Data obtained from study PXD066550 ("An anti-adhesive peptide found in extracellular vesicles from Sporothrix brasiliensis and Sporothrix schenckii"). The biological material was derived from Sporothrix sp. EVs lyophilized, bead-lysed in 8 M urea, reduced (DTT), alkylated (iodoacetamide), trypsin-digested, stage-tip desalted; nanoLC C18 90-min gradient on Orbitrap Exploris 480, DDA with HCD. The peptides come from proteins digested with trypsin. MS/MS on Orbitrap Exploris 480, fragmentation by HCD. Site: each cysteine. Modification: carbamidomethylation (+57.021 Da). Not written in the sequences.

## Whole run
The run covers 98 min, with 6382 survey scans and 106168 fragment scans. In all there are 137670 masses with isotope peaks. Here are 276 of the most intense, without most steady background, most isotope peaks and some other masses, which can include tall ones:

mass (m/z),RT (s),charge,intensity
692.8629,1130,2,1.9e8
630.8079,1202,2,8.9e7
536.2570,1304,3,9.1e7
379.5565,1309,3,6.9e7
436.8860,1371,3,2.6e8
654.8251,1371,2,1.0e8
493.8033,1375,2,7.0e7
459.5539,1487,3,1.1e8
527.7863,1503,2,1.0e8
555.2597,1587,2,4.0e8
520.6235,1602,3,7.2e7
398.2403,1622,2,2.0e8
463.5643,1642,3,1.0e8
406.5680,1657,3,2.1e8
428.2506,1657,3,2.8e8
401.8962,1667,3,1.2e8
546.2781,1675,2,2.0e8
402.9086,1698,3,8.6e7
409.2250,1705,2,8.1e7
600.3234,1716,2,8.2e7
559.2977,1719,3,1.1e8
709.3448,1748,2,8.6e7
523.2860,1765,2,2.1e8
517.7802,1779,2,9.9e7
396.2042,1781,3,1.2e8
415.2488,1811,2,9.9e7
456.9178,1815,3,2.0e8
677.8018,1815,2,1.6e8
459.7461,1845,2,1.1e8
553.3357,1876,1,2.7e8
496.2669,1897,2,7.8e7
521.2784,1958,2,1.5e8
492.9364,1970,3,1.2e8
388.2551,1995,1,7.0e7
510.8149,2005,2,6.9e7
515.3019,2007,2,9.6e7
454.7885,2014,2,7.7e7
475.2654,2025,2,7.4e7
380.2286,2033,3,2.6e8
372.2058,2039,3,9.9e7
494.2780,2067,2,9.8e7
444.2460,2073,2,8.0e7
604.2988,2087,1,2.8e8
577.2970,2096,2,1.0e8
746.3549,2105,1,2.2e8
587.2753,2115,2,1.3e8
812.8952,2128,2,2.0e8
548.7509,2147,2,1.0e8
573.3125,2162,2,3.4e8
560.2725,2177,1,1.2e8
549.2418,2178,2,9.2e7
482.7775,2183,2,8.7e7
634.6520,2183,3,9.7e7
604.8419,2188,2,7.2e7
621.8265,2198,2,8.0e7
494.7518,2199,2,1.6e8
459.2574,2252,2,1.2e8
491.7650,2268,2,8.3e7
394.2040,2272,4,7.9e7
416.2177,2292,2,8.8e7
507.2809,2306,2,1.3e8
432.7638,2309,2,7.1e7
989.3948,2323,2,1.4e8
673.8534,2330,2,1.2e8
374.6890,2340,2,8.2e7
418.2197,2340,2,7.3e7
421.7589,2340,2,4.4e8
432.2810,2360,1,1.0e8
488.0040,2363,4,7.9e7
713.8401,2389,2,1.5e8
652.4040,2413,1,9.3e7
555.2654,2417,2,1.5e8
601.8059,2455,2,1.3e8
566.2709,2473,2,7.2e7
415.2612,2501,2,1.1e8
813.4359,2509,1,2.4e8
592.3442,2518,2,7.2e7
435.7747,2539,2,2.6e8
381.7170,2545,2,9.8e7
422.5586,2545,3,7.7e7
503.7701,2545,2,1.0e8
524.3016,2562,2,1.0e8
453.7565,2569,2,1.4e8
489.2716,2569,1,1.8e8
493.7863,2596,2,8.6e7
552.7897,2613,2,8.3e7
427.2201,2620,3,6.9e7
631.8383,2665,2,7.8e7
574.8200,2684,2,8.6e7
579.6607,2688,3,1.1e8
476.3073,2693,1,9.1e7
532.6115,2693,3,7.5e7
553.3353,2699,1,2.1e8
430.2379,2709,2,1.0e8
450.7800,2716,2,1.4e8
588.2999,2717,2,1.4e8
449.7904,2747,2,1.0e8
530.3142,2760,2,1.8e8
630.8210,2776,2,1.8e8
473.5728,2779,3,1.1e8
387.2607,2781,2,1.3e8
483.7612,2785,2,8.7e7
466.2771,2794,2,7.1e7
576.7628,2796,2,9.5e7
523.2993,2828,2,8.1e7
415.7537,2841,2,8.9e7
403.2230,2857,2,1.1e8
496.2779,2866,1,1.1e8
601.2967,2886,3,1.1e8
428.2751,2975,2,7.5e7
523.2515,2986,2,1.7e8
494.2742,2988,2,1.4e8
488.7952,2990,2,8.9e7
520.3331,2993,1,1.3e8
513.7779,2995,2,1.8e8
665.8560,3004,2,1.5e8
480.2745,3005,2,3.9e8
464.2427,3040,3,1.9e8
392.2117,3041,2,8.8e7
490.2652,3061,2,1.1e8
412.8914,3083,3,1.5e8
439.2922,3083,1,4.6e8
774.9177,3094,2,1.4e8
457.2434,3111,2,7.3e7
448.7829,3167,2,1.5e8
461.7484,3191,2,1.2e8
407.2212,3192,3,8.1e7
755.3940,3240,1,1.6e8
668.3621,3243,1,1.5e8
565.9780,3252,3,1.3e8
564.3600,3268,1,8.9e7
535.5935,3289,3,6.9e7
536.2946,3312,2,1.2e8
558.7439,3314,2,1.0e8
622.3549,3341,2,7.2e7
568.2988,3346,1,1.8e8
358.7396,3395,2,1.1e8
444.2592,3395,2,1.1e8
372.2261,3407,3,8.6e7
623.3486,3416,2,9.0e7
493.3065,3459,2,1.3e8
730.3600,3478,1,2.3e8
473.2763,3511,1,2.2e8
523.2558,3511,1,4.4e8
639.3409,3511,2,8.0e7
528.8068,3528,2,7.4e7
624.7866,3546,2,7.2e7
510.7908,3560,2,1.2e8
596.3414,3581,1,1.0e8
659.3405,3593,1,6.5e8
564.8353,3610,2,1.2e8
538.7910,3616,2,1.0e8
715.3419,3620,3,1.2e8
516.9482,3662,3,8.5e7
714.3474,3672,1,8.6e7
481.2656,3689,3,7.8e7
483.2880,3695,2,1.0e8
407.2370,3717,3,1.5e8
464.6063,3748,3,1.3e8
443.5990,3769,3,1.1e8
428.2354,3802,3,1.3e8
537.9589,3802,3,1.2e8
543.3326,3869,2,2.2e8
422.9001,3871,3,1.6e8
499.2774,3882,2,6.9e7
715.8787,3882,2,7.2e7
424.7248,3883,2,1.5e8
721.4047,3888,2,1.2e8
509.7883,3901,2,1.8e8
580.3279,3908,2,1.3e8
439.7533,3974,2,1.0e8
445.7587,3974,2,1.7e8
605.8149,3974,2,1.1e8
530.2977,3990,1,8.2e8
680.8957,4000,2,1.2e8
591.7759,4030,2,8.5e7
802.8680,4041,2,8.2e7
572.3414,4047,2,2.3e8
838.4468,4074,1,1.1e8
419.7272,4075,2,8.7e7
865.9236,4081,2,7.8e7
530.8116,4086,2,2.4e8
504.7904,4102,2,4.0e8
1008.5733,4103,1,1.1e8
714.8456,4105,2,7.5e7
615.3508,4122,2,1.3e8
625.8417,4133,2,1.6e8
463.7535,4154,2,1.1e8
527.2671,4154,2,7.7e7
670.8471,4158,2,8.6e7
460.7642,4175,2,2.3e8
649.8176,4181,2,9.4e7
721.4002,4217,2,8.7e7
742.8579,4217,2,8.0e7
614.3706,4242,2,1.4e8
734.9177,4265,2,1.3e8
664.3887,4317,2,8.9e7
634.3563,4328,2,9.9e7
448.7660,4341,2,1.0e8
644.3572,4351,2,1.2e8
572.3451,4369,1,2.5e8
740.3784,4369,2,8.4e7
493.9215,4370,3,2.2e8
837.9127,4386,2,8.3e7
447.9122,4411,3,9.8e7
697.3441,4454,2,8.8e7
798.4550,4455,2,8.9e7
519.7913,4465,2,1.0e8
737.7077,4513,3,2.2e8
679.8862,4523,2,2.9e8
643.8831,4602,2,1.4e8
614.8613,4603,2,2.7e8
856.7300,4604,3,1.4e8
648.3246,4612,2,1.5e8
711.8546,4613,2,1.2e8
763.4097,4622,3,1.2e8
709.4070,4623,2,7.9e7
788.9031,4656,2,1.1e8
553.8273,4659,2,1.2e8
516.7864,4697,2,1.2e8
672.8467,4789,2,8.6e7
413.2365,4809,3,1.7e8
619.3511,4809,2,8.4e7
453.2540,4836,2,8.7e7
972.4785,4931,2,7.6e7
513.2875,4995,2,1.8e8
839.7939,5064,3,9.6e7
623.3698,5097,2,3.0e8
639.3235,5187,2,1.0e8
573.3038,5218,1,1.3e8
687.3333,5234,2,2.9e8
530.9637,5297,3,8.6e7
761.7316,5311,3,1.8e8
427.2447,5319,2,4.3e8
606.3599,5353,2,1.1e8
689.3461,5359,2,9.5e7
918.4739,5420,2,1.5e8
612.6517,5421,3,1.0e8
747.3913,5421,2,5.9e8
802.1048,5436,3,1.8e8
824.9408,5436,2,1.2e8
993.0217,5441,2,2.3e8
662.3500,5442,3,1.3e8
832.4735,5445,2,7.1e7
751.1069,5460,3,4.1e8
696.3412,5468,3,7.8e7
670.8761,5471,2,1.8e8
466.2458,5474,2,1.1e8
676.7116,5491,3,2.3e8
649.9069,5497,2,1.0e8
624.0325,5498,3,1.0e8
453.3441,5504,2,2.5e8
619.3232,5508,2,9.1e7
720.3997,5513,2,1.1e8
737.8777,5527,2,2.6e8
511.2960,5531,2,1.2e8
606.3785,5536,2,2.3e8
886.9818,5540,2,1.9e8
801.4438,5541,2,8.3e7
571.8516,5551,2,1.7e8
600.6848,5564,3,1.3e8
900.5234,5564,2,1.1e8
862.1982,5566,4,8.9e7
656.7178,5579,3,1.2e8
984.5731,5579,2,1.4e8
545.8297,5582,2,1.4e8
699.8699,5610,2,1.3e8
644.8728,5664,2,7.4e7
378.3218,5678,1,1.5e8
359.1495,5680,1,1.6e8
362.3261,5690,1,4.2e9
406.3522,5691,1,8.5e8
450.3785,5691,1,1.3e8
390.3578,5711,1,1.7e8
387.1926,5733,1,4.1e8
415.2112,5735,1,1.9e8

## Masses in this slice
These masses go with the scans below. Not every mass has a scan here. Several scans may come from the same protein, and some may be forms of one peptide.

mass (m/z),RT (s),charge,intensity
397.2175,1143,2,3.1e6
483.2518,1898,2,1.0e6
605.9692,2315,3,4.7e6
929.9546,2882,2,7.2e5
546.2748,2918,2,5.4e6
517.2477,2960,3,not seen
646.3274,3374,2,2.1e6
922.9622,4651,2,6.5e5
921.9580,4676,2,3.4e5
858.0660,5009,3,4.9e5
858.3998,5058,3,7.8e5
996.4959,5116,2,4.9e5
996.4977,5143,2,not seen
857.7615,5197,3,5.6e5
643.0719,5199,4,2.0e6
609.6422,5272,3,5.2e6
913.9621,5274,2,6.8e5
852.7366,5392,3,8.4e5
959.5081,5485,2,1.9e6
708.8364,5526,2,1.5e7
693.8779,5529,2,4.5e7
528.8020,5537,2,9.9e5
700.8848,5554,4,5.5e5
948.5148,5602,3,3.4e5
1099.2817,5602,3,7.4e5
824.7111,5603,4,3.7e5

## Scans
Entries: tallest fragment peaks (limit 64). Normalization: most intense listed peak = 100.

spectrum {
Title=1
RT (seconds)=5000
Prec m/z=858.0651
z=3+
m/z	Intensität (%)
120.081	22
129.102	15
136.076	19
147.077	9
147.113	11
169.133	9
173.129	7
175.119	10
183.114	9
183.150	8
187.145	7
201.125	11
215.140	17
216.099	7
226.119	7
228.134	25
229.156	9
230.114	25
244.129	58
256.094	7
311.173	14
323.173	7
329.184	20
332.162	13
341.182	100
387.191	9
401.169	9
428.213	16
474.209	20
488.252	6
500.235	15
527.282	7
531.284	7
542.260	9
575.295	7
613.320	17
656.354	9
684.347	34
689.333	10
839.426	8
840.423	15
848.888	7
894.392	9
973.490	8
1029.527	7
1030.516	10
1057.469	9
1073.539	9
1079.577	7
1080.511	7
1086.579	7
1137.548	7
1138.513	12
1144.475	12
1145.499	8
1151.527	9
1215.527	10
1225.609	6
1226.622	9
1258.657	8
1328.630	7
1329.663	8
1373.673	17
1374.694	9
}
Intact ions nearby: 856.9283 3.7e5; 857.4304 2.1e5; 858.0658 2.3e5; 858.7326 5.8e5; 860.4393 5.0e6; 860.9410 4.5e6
Sequence: LNTLMGQTQQELASYGDM(+15.99)HFSGK
Assignment confidence: fairly high
Explained peaks:
  147.113 y1+
  575.295 y5+
  1144.475 y10+
  1215.527 y11+
  228.134 b2+
  329.184 b3+
  129.102 y1-H2O+
  311.173 b3-H2O+
  120.081 imm. F
  136.076 imm. Y

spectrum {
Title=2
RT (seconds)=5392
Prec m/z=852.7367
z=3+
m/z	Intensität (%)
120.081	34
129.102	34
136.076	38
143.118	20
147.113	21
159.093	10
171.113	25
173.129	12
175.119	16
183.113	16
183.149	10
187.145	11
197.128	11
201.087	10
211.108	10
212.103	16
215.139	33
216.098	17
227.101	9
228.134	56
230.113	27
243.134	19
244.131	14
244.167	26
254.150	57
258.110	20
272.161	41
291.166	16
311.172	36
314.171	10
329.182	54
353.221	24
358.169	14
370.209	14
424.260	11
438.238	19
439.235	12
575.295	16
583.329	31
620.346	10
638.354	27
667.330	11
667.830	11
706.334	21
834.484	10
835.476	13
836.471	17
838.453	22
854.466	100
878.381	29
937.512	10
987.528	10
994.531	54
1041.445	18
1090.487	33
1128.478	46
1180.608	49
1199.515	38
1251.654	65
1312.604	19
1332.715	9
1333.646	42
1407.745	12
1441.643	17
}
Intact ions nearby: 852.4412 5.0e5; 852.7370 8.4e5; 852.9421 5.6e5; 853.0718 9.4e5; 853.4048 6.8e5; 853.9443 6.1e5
Compared with scan 1, the neutral mass is about 15.99 Da lighter. The peaks in common include scan 1's b2+, b3+, y1+ and y5+. Moved by the same mass: scan 1's y10+ to 1128.478.
Sequence: LNTLMGQTQQELASYGDMHFSGK
Assignment confidence: high
Explained peaks:
  147.113 y1+
  291.166 y3+
  438.238 y4+
  575.295 y5+
  706.334 y6+
  878.381 y8+
  1041.445 y9+
  1128.478 y10+
  1199.515 y11+
  1312.604 y12+
  1441.643 y13+
  228.134 b2+
  329.182 b3+
  129.102 y1-H2O+
  211.108 b2-NH3+
  311.172 b3-H2O+
  424.260 b4-H2O+
  254.150 int LAS-H2O
  272.161 int LAS
  314.171 int ELA
  120.081 imm. F
  136.076 imm. Y

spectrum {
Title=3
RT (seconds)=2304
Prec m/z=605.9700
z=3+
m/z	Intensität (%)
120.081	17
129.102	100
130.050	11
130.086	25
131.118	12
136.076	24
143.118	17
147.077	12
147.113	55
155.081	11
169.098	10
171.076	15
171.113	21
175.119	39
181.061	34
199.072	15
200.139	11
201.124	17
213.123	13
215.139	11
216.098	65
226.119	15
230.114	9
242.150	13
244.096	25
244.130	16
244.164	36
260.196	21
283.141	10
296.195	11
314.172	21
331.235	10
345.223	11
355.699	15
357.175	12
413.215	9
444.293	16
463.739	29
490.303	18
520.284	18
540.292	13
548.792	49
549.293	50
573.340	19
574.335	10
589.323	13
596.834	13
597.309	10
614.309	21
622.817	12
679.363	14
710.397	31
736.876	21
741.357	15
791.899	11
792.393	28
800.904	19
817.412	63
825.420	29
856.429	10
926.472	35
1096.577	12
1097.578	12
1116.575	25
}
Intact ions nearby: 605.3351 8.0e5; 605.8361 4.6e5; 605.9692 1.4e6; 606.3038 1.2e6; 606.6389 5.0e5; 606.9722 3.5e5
Sequence: SQQDIQGNKPMEEALK
Assignment confidence: high
Explained peaks:
  147.113 y1+
  260.196 y2+
  331.235 y3+
  589.323 y5+
  817.412 y7+
  1116.575 y10+
  622.817 y11++
  679.363 y12++
  736.876 y13++
  800.904 y14++
  216.098 b2+
  129.102 y1-H2O+
  130.086 y1-NH3+
  614.309 y11-NH3++
  791.899 y14-H2O++
  792.393 y14-NH3++
  856.429 y15-NH3++
  199.072 b2-NH3+
  314.172 int EAL
  357.175 int QDI
  413.215 int IQGN

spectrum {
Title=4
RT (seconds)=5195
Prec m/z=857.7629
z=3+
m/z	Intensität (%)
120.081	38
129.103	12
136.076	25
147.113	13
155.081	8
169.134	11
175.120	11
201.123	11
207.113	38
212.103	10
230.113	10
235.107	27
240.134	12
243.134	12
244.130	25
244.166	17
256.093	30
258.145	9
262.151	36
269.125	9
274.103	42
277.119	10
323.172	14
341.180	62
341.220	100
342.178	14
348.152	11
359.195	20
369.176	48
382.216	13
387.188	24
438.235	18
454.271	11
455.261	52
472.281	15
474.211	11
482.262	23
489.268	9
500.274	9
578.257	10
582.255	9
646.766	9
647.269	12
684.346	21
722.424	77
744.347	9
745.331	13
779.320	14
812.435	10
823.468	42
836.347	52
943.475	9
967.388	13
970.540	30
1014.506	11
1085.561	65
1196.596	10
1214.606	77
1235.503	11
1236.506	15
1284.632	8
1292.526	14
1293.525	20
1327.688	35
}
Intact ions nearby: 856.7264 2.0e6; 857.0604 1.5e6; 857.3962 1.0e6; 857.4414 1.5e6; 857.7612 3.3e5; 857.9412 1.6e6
Sequence: AYINTNHPNFLGAAAAMSHVVNEK at M+2
Assignment confidence: fairly high
Explained peaks:
  147.113 y1+
  489.268 y4+
  812.435 y7+
  943.475 y8+
  1014.506 y9+
  1085.561 y10+
  1284.632 y13+
  235.107 b2+
  129.103 y1-H2O+
  258.145 y2-H2O+
  578.257 b10-NH3++
  207.113 a2+
  120.081 imm. F
  136.076 imm. Y

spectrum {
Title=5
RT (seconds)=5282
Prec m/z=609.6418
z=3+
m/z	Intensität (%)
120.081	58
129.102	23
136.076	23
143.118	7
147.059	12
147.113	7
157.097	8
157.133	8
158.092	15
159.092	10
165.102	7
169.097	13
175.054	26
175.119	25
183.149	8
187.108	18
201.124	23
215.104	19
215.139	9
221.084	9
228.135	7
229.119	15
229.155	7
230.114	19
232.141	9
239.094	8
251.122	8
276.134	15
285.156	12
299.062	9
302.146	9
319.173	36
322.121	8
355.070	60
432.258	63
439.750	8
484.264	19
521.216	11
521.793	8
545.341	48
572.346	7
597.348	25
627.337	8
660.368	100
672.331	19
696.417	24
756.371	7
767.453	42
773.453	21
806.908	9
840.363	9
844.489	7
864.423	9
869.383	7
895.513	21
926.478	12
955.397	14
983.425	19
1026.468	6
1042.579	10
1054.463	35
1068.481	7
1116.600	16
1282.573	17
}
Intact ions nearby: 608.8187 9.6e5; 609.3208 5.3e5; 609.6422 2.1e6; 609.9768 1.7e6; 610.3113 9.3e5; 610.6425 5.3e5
Sequence: VDLMDHGTNALDILSGR
Assignment confidence: high
Explained peaks:
  175.119 y1+
  232.141 y2+
  319.173 y3+
  432.258 y4+
  545.341 y5+
  660.368 y6+
  773.453 y7+
  844.489 y8+
  1116.600 y11+
  627.337 y12++
  806.908 y15++
  864.423 y16++
  215.104 b2+
  869.383 b8+
  983.425 b9+
  1054.463 b10+
  1282.573 b12+
  158.092 y1-NH3+
  302.146 y3-NH3+
  187.108 a2+
  1026.468 a10+
  201.124 int LS
  229.119 int DL

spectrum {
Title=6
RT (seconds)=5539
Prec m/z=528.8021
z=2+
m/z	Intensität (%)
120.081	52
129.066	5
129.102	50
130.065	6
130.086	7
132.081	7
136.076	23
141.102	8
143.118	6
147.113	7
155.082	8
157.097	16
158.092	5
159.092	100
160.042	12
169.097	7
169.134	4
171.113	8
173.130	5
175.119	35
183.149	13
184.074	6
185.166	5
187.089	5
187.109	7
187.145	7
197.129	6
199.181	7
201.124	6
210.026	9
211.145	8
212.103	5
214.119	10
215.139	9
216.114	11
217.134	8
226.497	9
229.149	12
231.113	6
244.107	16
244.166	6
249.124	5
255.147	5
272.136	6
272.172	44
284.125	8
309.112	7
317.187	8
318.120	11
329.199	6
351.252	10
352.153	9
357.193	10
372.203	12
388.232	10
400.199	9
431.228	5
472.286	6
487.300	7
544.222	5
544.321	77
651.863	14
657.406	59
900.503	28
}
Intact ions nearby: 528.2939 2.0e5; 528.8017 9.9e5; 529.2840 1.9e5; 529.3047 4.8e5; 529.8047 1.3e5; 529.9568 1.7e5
Sequence: (+43.01)-LGWIGVVNR
Assignment confidence: fairly high
Explained peaks:
  175.119 y1+
  388.232 y3+
  487.300 y4+
  544.321 y5+
  657.406 y6+
  900.503 y8+
  157.097 b1+
  214.119 b2+
  400.199 b3+
  158.092 y1-NH3+
  272.136 y2-NH3+
  129.102 a1+
  372.203 a3+
  143.118 int IG-CO
  171.113 int IG
  216.114 int GW-CO
  244.107 int GW
  357.193 int GWI
  159.092 imm. W

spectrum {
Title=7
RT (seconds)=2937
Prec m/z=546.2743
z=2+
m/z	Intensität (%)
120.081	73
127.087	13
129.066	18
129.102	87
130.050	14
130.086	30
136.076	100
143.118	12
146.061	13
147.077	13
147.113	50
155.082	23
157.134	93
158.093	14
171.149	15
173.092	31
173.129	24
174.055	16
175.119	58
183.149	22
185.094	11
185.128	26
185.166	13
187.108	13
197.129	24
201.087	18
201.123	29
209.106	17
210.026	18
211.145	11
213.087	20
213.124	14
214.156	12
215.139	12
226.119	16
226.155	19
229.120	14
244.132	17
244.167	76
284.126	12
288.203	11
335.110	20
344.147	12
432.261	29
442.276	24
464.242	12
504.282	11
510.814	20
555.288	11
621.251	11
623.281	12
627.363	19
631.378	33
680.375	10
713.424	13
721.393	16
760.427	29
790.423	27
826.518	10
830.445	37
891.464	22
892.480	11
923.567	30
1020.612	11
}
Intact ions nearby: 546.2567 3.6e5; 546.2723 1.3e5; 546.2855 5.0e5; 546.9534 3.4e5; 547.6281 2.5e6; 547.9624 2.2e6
Sequence: EAMETELIR
Assignment confidence: fairly high
Explained peaks:
  175.119 y1+
  288.203 y2+
  631.378 y5+
  760.427 y6+
  891.464 y7+
  201.087 b2+
  158.093 y1-NH3+
  173.092 a2+

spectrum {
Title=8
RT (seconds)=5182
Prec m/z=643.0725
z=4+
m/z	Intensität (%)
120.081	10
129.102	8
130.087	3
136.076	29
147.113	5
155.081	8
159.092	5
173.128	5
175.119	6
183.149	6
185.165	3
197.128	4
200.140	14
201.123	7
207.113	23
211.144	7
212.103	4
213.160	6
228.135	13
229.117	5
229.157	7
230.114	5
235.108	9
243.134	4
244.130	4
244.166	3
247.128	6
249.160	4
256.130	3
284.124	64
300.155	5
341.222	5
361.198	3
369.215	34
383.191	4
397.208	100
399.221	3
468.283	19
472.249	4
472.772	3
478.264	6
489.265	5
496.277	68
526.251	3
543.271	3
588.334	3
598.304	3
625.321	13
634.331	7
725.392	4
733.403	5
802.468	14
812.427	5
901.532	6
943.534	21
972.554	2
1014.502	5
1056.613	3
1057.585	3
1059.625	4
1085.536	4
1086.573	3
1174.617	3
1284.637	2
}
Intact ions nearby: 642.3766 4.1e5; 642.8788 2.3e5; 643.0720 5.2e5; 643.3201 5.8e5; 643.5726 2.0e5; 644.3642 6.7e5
Sequence: AYINTNHPNFLGAAAAMSHVVNEK
Assignment confidence: fairly high
Explained peaks:
  147.113 y1+
  489.265 y4+
  588.334 y5+
  725.392 y6+
  812.427 y7+
  1014.502 y9+
  1085.536 y10+
  543.271 y10++
  1284.637 y13+
  235.108 b2+
  129.102 y1-H2O+
  130.087 y1-NH3+
  207.113 a2+
  120.081 imm. F
  136.076 imm. Y

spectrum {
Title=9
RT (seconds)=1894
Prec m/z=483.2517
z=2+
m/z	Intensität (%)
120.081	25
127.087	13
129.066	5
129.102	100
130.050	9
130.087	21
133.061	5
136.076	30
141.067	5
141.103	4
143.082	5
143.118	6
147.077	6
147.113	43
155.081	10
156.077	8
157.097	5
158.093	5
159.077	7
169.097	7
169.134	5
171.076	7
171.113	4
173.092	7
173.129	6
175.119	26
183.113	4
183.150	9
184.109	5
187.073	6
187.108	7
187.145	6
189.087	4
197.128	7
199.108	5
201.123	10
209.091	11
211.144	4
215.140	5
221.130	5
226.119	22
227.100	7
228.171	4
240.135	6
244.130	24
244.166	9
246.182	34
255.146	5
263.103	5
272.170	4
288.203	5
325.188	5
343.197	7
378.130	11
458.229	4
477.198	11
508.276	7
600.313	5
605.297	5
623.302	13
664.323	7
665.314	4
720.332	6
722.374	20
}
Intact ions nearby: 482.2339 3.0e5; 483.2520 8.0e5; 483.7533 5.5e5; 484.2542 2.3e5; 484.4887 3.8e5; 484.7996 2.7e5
Sequence: not identified

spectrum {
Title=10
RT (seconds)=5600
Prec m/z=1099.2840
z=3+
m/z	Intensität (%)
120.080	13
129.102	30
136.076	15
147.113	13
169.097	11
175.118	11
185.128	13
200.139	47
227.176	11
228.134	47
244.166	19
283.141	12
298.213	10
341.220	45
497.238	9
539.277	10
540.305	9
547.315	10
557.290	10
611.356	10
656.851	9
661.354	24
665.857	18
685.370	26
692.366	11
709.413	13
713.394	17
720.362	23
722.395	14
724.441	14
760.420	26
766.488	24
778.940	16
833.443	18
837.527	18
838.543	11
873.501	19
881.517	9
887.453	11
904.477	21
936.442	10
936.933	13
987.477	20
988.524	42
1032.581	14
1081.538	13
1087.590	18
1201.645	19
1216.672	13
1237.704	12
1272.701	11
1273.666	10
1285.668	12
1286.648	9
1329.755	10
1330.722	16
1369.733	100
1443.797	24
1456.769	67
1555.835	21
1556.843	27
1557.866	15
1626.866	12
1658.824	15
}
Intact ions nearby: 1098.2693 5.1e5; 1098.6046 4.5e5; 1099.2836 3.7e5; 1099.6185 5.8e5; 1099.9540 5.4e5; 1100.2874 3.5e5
Sequence: NLISEYIAKPNSIILAVSPANVDIVNSEALK
Assignment confidence: high
Explained peaks:
  147.113 y1+
  547.315 y5+
  661.354 y6+
  760.420 y7+
  873.501 y8+
  988.524 y9+
  1087.590 y10+
  1201.645 y11+
  1272.701 y12+
  1369.733 y13+
  685.370 y13++
  1456.769 y14+
  1555.835 y15+
  1626.866 y16+
  228.134 b2+
  341.220 b3+
  557.290 b5+
  720.362 b6+
  833.443 b7+
  904.477 b8+
  1032.581 b9+
  1330.722 b12+
  665.857 b12++
  1443.797 b13+
  722.395 b13++
  1556.843 b14+
  778.940 b14++
  129.102 y1-H2O+
  539.277 b5-H2O+
  887.453 b8-NH3+
  656.851 b12-H2O++
  713.394 b13-H2O++
  200.139 a2+
  692.366 a6+
  169.097 int PA
  185.128 int IA
  227.176 int LI
  283.141 int PAN
  298.213 int ILA
  497.238 int PANVD
  136.076 imm. Y

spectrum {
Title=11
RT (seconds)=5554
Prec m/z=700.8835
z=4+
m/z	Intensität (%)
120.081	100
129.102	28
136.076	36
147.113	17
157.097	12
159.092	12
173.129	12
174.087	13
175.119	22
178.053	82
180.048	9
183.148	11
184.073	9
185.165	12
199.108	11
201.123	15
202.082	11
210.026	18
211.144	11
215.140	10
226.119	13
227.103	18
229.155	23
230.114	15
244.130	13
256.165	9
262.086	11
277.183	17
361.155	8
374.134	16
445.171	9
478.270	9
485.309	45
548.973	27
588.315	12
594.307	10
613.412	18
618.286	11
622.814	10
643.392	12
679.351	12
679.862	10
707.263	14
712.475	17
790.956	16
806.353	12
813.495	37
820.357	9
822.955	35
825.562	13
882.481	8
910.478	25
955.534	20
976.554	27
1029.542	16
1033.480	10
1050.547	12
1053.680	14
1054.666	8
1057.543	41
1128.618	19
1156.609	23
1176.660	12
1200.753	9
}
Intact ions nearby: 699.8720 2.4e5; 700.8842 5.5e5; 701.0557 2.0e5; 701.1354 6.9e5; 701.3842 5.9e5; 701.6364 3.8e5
Sequence: NSTGPRPSLFVPEM(+15.99)AFDLLVKPQIK
Assignment confidence: fairly high
Explained peaks:
  147.113 y1+
  485.309 y4+
  613.412 y5+
  712.475 y6+
  825.562 y7+
  1053.680 y9+
  1200.753 y10+
  822.955 y14++
  548.973 y14+++
  202.082 b2+
  910.478 b9+
  1057.543 b10+
  1156.609 b11+
  129.102 y1-H2O+
  790.956 y14-CH4SO++
  184.073 b2-H2O+
  174.087 a2+
  882.481 a9+
  1128.618 a11+
  120.081 imm. F

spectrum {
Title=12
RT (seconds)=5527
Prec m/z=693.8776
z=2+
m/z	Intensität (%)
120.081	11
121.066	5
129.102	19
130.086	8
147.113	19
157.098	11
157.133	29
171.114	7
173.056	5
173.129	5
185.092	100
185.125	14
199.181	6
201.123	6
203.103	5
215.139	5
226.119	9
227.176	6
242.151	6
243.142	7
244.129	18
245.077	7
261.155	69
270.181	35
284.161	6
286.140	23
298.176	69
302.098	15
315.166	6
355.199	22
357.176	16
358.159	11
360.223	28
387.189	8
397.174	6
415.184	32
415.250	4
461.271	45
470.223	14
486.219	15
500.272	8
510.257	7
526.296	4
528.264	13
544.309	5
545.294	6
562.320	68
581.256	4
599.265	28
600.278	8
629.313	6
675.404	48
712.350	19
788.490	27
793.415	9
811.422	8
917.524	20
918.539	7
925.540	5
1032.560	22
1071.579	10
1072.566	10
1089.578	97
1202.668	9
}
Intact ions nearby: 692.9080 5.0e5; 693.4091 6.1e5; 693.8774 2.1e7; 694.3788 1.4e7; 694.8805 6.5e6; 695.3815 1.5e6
Sequence: (+42.01)-AALGDELLTTVNK
Assignment confidence: high
Explained peaks:
  147.113 y1+
  261.155 y2+
  360.223 y3+
  461.271 y4+
  562.320 y5+
  675.404 y6+
  788.490 y7+
  917.524 y8+
  1032.560 y9+
  1089.578 y10+
  545.294 y10++
  1202.668 y11+
  185.092 b2+
  298.176 b3+
  355.199 b4+
  470.223 b5+
  599.265 b6+
  712.350 b7+
  129.102 y1-H2O+
  130.086 y1-NH3+
  244.129 y2-NH3+
  544.309 y5-H2O+
  581.256 b6-H2O+
  157.098 a2+
  270.181 a3+
  171.114 int LG
  173.056 int GD
  173.129 int TV-CO
  199.181 int LL-CO
  201.123 int TV
  203.103 int TT
  215.139 int LT
  227.176 int LL
  242.151 int ALG
  245.077 int DE
  286.140 int LGD
  302.098 int GDE
  315.166 int TVN
  357.176 int ALGD
  358.159 int DEL
  415.184 int LGDE

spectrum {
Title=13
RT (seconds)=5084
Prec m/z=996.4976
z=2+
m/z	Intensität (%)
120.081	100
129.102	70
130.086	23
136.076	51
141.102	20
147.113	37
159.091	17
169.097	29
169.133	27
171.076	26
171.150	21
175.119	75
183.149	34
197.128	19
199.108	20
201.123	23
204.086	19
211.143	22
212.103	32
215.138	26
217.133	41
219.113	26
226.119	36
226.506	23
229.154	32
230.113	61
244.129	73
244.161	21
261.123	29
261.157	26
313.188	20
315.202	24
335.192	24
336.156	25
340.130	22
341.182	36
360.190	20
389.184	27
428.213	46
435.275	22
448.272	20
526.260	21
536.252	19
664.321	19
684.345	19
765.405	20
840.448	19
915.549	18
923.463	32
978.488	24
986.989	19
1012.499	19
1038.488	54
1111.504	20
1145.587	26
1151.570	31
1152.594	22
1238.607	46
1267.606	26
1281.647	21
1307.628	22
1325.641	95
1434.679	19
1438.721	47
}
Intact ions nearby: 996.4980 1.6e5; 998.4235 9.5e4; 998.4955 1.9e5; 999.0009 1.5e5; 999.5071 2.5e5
Sequence: FATSFISSIDGTSTEISTK
Assignment confidence: high
Explained peaks:
  147.113 y1+
  335.192 y3+
  448.272 y4+
  765.405 y7+
  923.463 y9+
  1038.488 y10+
  1151.570 y11+
  1238.607 y12+
  1325.641 y13+
  1438.721 y14+
  219.113 b2+
  129.102 y1-H2O+
  130.086 y1-NH3+
  1307.628 y13-H2O+
  389.184 b4-H2O+
  536.252 b5-H2O+
  336.156 int TSF
  120.081 imm. F

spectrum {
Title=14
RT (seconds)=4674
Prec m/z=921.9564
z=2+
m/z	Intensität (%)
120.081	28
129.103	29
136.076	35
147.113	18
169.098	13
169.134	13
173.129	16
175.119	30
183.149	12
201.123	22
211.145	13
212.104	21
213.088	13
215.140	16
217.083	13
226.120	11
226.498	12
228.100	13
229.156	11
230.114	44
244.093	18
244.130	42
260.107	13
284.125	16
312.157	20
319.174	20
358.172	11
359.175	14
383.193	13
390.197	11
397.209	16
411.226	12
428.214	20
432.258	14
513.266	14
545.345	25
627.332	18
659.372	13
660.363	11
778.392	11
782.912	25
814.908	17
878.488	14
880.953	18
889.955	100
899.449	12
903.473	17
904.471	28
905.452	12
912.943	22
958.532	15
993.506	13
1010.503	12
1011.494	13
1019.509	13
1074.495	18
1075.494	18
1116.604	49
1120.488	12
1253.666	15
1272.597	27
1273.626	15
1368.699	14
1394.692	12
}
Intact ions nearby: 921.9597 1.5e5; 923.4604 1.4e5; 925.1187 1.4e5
Against scan 5, the neutral mass is about 15.99 Da heavier. Recurring here: scan 5's y1+, y3+, y4+, y5+, y6+, y11+ and y12++. Shifted by that mass, divided by the ion's charge: scan 5's y15++ to 814.908.
Sequence: VDLM(+15.99)DHGTNALDILSGR
Assignment confidence: high
Explained peaks:
  175.119 y1+
  319.174 y3+
  432.258 y4+
  545.345 y5+
  660.363 y6+
  958.532 y9+
  1116.604 y11+
  1253.666 y12+
  627.332 y12++
  1368.699 y13+
  814.908 y15++
  782.912 y15-CH4SO++
  411.226 b4-CH4SO+
  889.955 prec-CH4SO++
  912.943 prec-H2O++

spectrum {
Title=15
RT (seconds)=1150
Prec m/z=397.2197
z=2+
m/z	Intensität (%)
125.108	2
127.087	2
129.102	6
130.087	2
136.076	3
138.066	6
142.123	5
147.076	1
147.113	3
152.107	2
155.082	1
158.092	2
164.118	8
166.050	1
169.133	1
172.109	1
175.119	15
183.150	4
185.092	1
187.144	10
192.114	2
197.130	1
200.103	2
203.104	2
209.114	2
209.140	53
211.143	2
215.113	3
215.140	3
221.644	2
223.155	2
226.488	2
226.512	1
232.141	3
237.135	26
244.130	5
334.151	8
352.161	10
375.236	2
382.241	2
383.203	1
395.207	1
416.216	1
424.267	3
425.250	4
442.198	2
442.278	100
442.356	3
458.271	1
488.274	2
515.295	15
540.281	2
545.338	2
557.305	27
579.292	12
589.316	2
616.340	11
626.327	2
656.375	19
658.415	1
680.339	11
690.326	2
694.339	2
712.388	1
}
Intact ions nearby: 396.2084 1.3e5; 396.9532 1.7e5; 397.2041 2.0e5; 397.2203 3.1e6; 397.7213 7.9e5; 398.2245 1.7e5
Sequence: HVDPLGR
Assignment confidence: fairly high
Explained peaks:
  175.119 y1+
  232.141 y2+
  442.278 y4+
  221.644 y4++
  557.305 y5+
  656.375 y6+
  237.135 b2+
  352.161 b3+
  158.092 y1-NH3+
  215.113 y2-NH3+
  424.267 y4-H2O+
  425.250 y4-NH3+
  540.281 y5-NH3+
  334.151 b3-H2O+
  209.140 a2+
  183.150 int PL-CO
  211.143 int PL

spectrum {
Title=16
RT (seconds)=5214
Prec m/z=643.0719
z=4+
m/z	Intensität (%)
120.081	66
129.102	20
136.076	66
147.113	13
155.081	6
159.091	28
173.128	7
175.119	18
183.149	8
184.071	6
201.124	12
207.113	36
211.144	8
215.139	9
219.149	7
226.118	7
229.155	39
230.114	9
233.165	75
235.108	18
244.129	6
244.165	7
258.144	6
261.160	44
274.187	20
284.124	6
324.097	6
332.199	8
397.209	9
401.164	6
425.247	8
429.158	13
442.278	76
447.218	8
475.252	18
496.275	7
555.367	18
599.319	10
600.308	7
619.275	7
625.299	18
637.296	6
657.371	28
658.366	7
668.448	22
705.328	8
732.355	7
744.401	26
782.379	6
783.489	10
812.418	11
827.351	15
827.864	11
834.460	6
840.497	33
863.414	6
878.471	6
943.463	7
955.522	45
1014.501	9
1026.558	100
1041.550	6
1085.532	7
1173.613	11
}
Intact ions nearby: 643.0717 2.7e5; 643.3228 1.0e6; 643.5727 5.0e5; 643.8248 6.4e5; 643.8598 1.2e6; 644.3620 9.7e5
The same precursor as scan 8. The peaks in common include that scan's b2+, y1+, y7+, y9+ and y10+.
Sequence: AYINTNHPNFLGAAAAMSHVVNEK
Assignment confidence: fairly high
Explained peaks:
  147.113 y1+
  812.418 y7+
  943.463 y8+
  1014.501 y9+
  1085.532 y10+
  235.108 b2+
  129.102 y1-H2O+
  258.144 y2-H2O+
  447.218 b8-H2O++
  207.113 a2+
  600.308 int PNFLGA
  120.081 imm. F
  136.076 imm. Y
Looks chimeric with: LFADGDLIPLGR [z=2] - y1+ 175.119, b2+ 261.160, b3+ 332.199, y4+ 442.278, b6+ 619.275, y6+ 668.448, b7+ 732.355, y8+ 840.497, y9+ 955.522, y10+ 1026.558

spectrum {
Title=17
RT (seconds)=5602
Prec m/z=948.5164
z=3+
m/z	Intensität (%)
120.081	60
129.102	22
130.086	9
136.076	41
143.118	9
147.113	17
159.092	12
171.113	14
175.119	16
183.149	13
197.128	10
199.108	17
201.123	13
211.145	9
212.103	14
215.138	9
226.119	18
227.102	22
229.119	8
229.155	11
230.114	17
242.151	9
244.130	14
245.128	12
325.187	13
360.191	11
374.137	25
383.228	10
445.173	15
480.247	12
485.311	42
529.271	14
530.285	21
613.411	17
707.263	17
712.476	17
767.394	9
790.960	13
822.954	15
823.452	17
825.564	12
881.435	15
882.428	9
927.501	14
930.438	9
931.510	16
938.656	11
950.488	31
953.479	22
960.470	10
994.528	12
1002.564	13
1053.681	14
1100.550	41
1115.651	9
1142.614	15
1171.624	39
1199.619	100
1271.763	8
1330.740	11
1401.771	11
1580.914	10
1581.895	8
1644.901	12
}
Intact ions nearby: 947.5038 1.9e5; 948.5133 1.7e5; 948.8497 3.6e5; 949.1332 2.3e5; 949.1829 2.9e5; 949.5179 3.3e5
Sequence: (+43.01)-NSTGPRPSLFVPEM(+15.99)AFDLLVKPQIK
Assignment confidence: very low
Explained peaks:
  147.113 y1+
  485.311 y4+
  613.411 y5+
  712.476 y6+
  825.564 y7+
  938.656 y8+
  1053.681 y9+
  1271.763 y11+
  1644.901 y14+
  822.954 y14++
  1002.564 y17++
  953.479 b9+
  1100.550 b10+
  1199.619 b11+
  129.102 y1-H2O+
  130.086 y1-NH3+
  1401.771 y12-NH3+
  1580.914 y14-CH4SO+
  790.960 y14-CH4SO++
  1171.624 a11+
  374.137 int PEM(+15.99)
  445.173 int PEM(+15.99)A
  120.081 imm. F
  823.452 y14++ iso1

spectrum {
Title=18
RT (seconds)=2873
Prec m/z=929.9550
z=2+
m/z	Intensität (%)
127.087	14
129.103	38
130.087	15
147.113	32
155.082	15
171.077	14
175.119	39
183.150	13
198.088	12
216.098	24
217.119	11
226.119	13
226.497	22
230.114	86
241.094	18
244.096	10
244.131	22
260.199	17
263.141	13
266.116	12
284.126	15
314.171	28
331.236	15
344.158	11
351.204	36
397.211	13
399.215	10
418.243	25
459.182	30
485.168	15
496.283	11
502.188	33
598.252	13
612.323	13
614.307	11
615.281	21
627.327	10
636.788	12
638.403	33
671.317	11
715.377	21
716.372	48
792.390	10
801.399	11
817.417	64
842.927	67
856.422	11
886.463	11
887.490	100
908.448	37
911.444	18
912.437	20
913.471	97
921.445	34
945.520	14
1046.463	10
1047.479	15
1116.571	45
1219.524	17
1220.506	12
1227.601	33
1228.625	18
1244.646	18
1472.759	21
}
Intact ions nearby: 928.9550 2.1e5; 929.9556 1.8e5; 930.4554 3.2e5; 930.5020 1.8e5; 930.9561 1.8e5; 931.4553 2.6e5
Sequence: (+43.01)-SQQDIQGNKPMEEALK
Assignment confidence: low
Explained peaks:
  147.113 y1+
  260.199 y2+
  331.236 y3+
  817.417 y7+
  945.520 y8+
  1116.571 y10+
  1244.646 y11+
  1472.759 y13+
  502.188 b4+
  615.281 b5+
  129.103 y1-H2O+
  130.087 y1-NH3+
  1227.601 y11-NH3+
  614.307 y11-NH3++
  792.390 y14-NH3++
  856.422 y15-NH3++
  241.094 b2-H2O+
  485.168 b4-NH3+
  598.252 b5-NH3+
  921.445 prec-NH3++
  314.171 int EAL

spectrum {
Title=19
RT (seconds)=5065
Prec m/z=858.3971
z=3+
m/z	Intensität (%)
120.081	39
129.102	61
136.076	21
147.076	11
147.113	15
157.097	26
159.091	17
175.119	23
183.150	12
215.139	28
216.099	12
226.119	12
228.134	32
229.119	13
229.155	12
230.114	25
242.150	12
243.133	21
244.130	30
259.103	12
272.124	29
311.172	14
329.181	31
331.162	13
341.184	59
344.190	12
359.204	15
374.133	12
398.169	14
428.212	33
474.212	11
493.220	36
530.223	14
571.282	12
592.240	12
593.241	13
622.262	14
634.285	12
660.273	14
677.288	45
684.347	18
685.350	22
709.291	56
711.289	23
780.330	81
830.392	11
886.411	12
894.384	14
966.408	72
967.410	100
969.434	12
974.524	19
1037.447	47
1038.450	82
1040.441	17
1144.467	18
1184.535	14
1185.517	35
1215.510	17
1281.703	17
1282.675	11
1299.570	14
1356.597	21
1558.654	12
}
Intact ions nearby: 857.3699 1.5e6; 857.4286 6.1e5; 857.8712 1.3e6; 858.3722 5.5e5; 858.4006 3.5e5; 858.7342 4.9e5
Sequence: LNTLMGQTQQELASYGDM(+15.99)HFSGK at M+1
Assignment confidence: very low
Also possible: LNTLMGQTQQ(+0.98)ELASYGDM(+15.99)HFSGK (very low); LNTLMGQTQ(+0.98)QELASYGDM(+15.99)HFSGK (very low); LNTLMGQ(+0.98)TQQELASYGDM(+15.99)HFSGK (very low)
Explained peaks (best match):
  147.113 y1+
  894.384 y8+
  1144.467 y10+
  1215.510 y11+
  228.134 b2+
  329.181 b3+
  129.102 y1-H2O+
  311.172 b3-H2O+
  120.081 imm. F
  136.076 imm. Y

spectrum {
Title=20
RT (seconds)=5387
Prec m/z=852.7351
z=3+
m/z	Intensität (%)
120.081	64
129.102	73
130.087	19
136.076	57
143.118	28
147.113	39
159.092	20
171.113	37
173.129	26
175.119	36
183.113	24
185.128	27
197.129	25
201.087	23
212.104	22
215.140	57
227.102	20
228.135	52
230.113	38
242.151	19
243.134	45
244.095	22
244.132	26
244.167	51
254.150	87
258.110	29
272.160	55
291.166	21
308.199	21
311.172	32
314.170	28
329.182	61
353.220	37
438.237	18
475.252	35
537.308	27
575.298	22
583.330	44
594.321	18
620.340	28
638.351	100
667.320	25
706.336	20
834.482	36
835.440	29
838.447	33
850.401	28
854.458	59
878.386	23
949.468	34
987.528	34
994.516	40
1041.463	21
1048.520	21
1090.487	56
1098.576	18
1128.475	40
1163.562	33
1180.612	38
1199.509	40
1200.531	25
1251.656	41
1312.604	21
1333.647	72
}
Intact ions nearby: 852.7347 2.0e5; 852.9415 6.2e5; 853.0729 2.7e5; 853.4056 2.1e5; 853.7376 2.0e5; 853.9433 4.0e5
The same precursor as scan 2 and at about the same time. The peaks in common include scan 2's y4+, y5+, y6+, y8+, y9+, y10+, y11+ and y12+.
Sequence: LNTLMGQTQQELASYGDMHFSGK
Assignment confidence: high
Explained peaks:
  147.113 y1+
  291.166 y3+
  438.237 y4+
  575.298 y5+
  706.336 y6+
  878.386 y8+
  1041.463 y9+
  1128.475 y10+
  1199.509 y11+
  1312.604 y12+
  228.135 b2+
  329.182 b3+
  129.102 y1-H2O+
  130.087 y1-NH3+
  311.172 b3-H2O+
  254.150 int LAS-H2O
  272.160 int LAS
  314.170 int ELA
  120.081 imm. F
  136.076 imm. Y

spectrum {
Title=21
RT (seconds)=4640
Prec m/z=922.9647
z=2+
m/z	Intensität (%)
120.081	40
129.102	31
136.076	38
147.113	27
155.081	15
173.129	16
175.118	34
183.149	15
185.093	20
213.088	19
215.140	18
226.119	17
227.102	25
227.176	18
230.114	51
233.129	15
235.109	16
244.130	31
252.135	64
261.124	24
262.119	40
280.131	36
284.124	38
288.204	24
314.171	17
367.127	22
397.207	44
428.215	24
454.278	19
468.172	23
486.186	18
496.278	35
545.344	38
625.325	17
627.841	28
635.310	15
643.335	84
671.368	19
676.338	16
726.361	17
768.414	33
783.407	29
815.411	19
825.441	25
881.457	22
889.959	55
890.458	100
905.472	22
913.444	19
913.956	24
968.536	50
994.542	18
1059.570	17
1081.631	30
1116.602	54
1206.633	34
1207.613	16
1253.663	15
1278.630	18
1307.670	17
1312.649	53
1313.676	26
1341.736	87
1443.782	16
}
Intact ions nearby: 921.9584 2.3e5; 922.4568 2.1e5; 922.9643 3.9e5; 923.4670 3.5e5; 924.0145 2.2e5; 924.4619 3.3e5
Sequence: VDLM(+15.99)DHGTNALDILSGR at M+2
Assignment confidence: medium
Explained peaks:
  175.118 y1+
  545.344 y5+
  1059.570 y10+
  1116.602 y11+
  1253.663 y12+
  643.335 y6-NH3+
  676.338 y13-NH3++
  889.959 prec-CH4SO++
  913.444 prec-NH3++
  890.458 prec-CH4SO++ iso1

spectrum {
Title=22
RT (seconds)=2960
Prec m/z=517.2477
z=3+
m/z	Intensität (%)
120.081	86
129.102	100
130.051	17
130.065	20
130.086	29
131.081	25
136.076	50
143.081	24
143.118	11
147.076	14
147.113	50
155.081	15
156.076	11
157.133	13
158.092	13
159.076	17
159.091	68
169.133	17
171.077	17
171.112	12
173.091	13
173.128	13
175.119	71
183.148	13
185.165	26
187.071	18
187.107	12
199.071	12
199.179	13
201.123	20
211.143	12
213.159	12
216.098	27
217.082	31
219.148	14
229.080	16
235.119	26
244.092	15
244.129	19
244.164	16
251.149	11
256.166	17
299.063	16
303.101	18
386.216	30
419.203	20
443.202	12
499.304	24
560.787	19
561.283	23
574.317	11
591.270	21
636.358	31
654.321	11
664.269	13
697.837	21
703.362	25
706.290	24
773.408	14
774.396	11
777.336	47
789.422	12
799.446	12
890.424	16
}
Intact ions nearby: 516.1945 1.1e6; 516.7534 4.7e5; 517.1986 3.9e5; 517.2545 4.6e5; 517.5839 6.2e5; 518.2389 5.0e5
Sequence: NEWAEFHHLPNR
Assignment confidence: high
Explained peaks:
  175.119 y1+
  386.216 y3+
  499.304 y4+
  636.358 y5+
  773.408 y6+
  560.787 y9++
  244.092 b2+
  777.336 b6+
  158.092 y1-NH3+
  216.098 a2+
  120.081 imm. F
  159.091 imm. W
  561.283 y9++ iso1

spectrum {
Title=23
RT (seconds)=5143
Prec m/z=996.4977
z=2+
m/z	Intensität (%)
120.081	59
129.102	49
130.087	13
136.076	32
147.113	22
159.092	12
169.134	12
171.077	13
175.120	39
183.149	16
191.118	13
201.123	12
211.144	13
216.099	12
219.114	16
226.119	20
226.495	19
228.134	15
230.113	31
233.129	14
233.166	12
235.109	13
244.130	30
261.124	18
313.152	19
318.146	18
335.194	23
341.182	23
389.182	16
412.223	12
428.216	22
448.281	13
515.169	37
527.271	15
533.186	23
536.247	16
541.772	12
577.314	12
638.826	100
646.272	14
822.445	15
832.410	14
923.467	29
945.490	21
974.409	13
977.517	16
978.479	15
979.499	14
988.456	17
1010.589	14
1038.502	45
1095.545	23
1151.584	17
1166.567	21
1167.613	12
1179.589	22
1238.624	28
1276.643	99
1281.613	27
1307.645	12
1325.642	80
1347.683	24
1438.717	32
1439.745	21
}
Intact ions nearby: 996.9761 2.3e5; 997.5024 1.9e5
Same precursor as scan 13. Shared peaks include scan 13's y3+, y4+, y9+, y10+, y11+, y12+, y13+ and y14+.
Sequence: FATSFISSIDGTSTEISTK
Assignment confidence: high
Explained peaks:
  147.113 y1+
  335.194 y3+
  448.281 y4+
  577.314 y5+
  923.467 y9+
  1038.502 y10+
  1151.584 y11+
  1238.624 y12+
  1325.642 y13+
  1438.717 y14+
  219.114 b2+
  129.102 y1-H2O+
  130.087 y1-NH3+
  1307.645 y13-H2O+
  389.182 b4-H2O+
  536.247 b5-H2O+
  191.118 a2+
  120.081 imm. F

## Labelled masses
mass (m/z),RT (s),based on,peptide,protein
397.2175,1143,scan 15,HVDPLGR,DNM1
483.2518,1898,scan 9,unlabelled,-
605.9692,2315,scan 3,SQQDIQGNKPMEEALK,a variant or close relative of DNM1
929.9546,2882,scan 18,(+43.01)-SQQDIQGNKPMEEALK (only a guess),"a variant or close relative of DNM1, if the peptide is right"
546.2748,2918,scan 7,EAMETELIR,DNM1
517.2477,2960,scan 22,NEWAEFHHLPNR,DNM1
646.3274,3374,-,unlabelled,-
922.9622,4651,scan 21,VDLM(+15.99)DHGTNALDILSGR at M+2 (uncertain),"DNM1, if the peptide is right"
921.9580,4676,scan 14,VDLM(+15.99)DHGTNALDILSGR,DNM1
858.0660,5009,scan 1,LNTLMGQTQQELASYGDM(+15.99)HFSGK,DNM1
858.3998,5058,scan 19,LNTLMGQTQQELASYGDM(+15.99)HFSGK at M+1 (uncertain),DNM1
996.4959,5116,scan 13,FATSFISSIDGTSTEISTK,DNM1
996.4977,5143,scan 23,FATSFISSIDGTSTEISTK,DNM1
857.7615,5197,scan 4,AYINTNHPNFLGAAAAMSHVVNEK at M+2,DNM1
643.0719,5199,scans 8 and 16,AYINTNHPNFLGAAAAMSHVVNEK,DNM1
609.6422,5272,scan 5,VDLMDHGTNALDILSGR,DNM1
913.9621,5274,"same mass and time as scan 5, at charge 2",VDLMDHGTNALDILSGR,DNM1
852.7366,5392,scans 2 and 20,LNTLMGQTQQELASYGDMHFSGK,DNM1
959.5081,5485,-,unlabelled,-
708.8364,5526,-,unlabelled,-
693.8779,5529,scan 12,(+42.01)-AALGDELLTTVNK,DNM1
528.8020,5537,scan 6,(+43.01)-LGWIGVVNR,DNM1
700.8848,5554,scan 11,NSTGPRPSLFVPEM(+15.99)AFDLLVKPQIK,DNM1
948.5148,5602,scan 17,(+43.01)-NSTGPRPSLFVPEM(+15.99)AFDLLVKPQIK (only a guess),"DNM1, if the peptide is right"
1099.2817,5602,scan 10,NLISEYIAKPNSIILAVSPANVDIVNSEALK,DNM1
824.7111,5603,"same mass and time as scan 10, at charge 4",NLISEYIAKPNSIILAVSPANVDIVNSEALK,DNM1

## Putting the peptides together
- Scans 1, 2, 3, 4, 5, 6, 7, 8, 10, 11, 12, 13, 14, 15, 16, 19, 20, 22 and 23: 12 peptides of Dynamin-related GTPase protein (DNM1, A0ABP0CWD4, Sporothrix eucalyptigena) or of its close relatives. Scans 17, 18 and 21 may belong here too.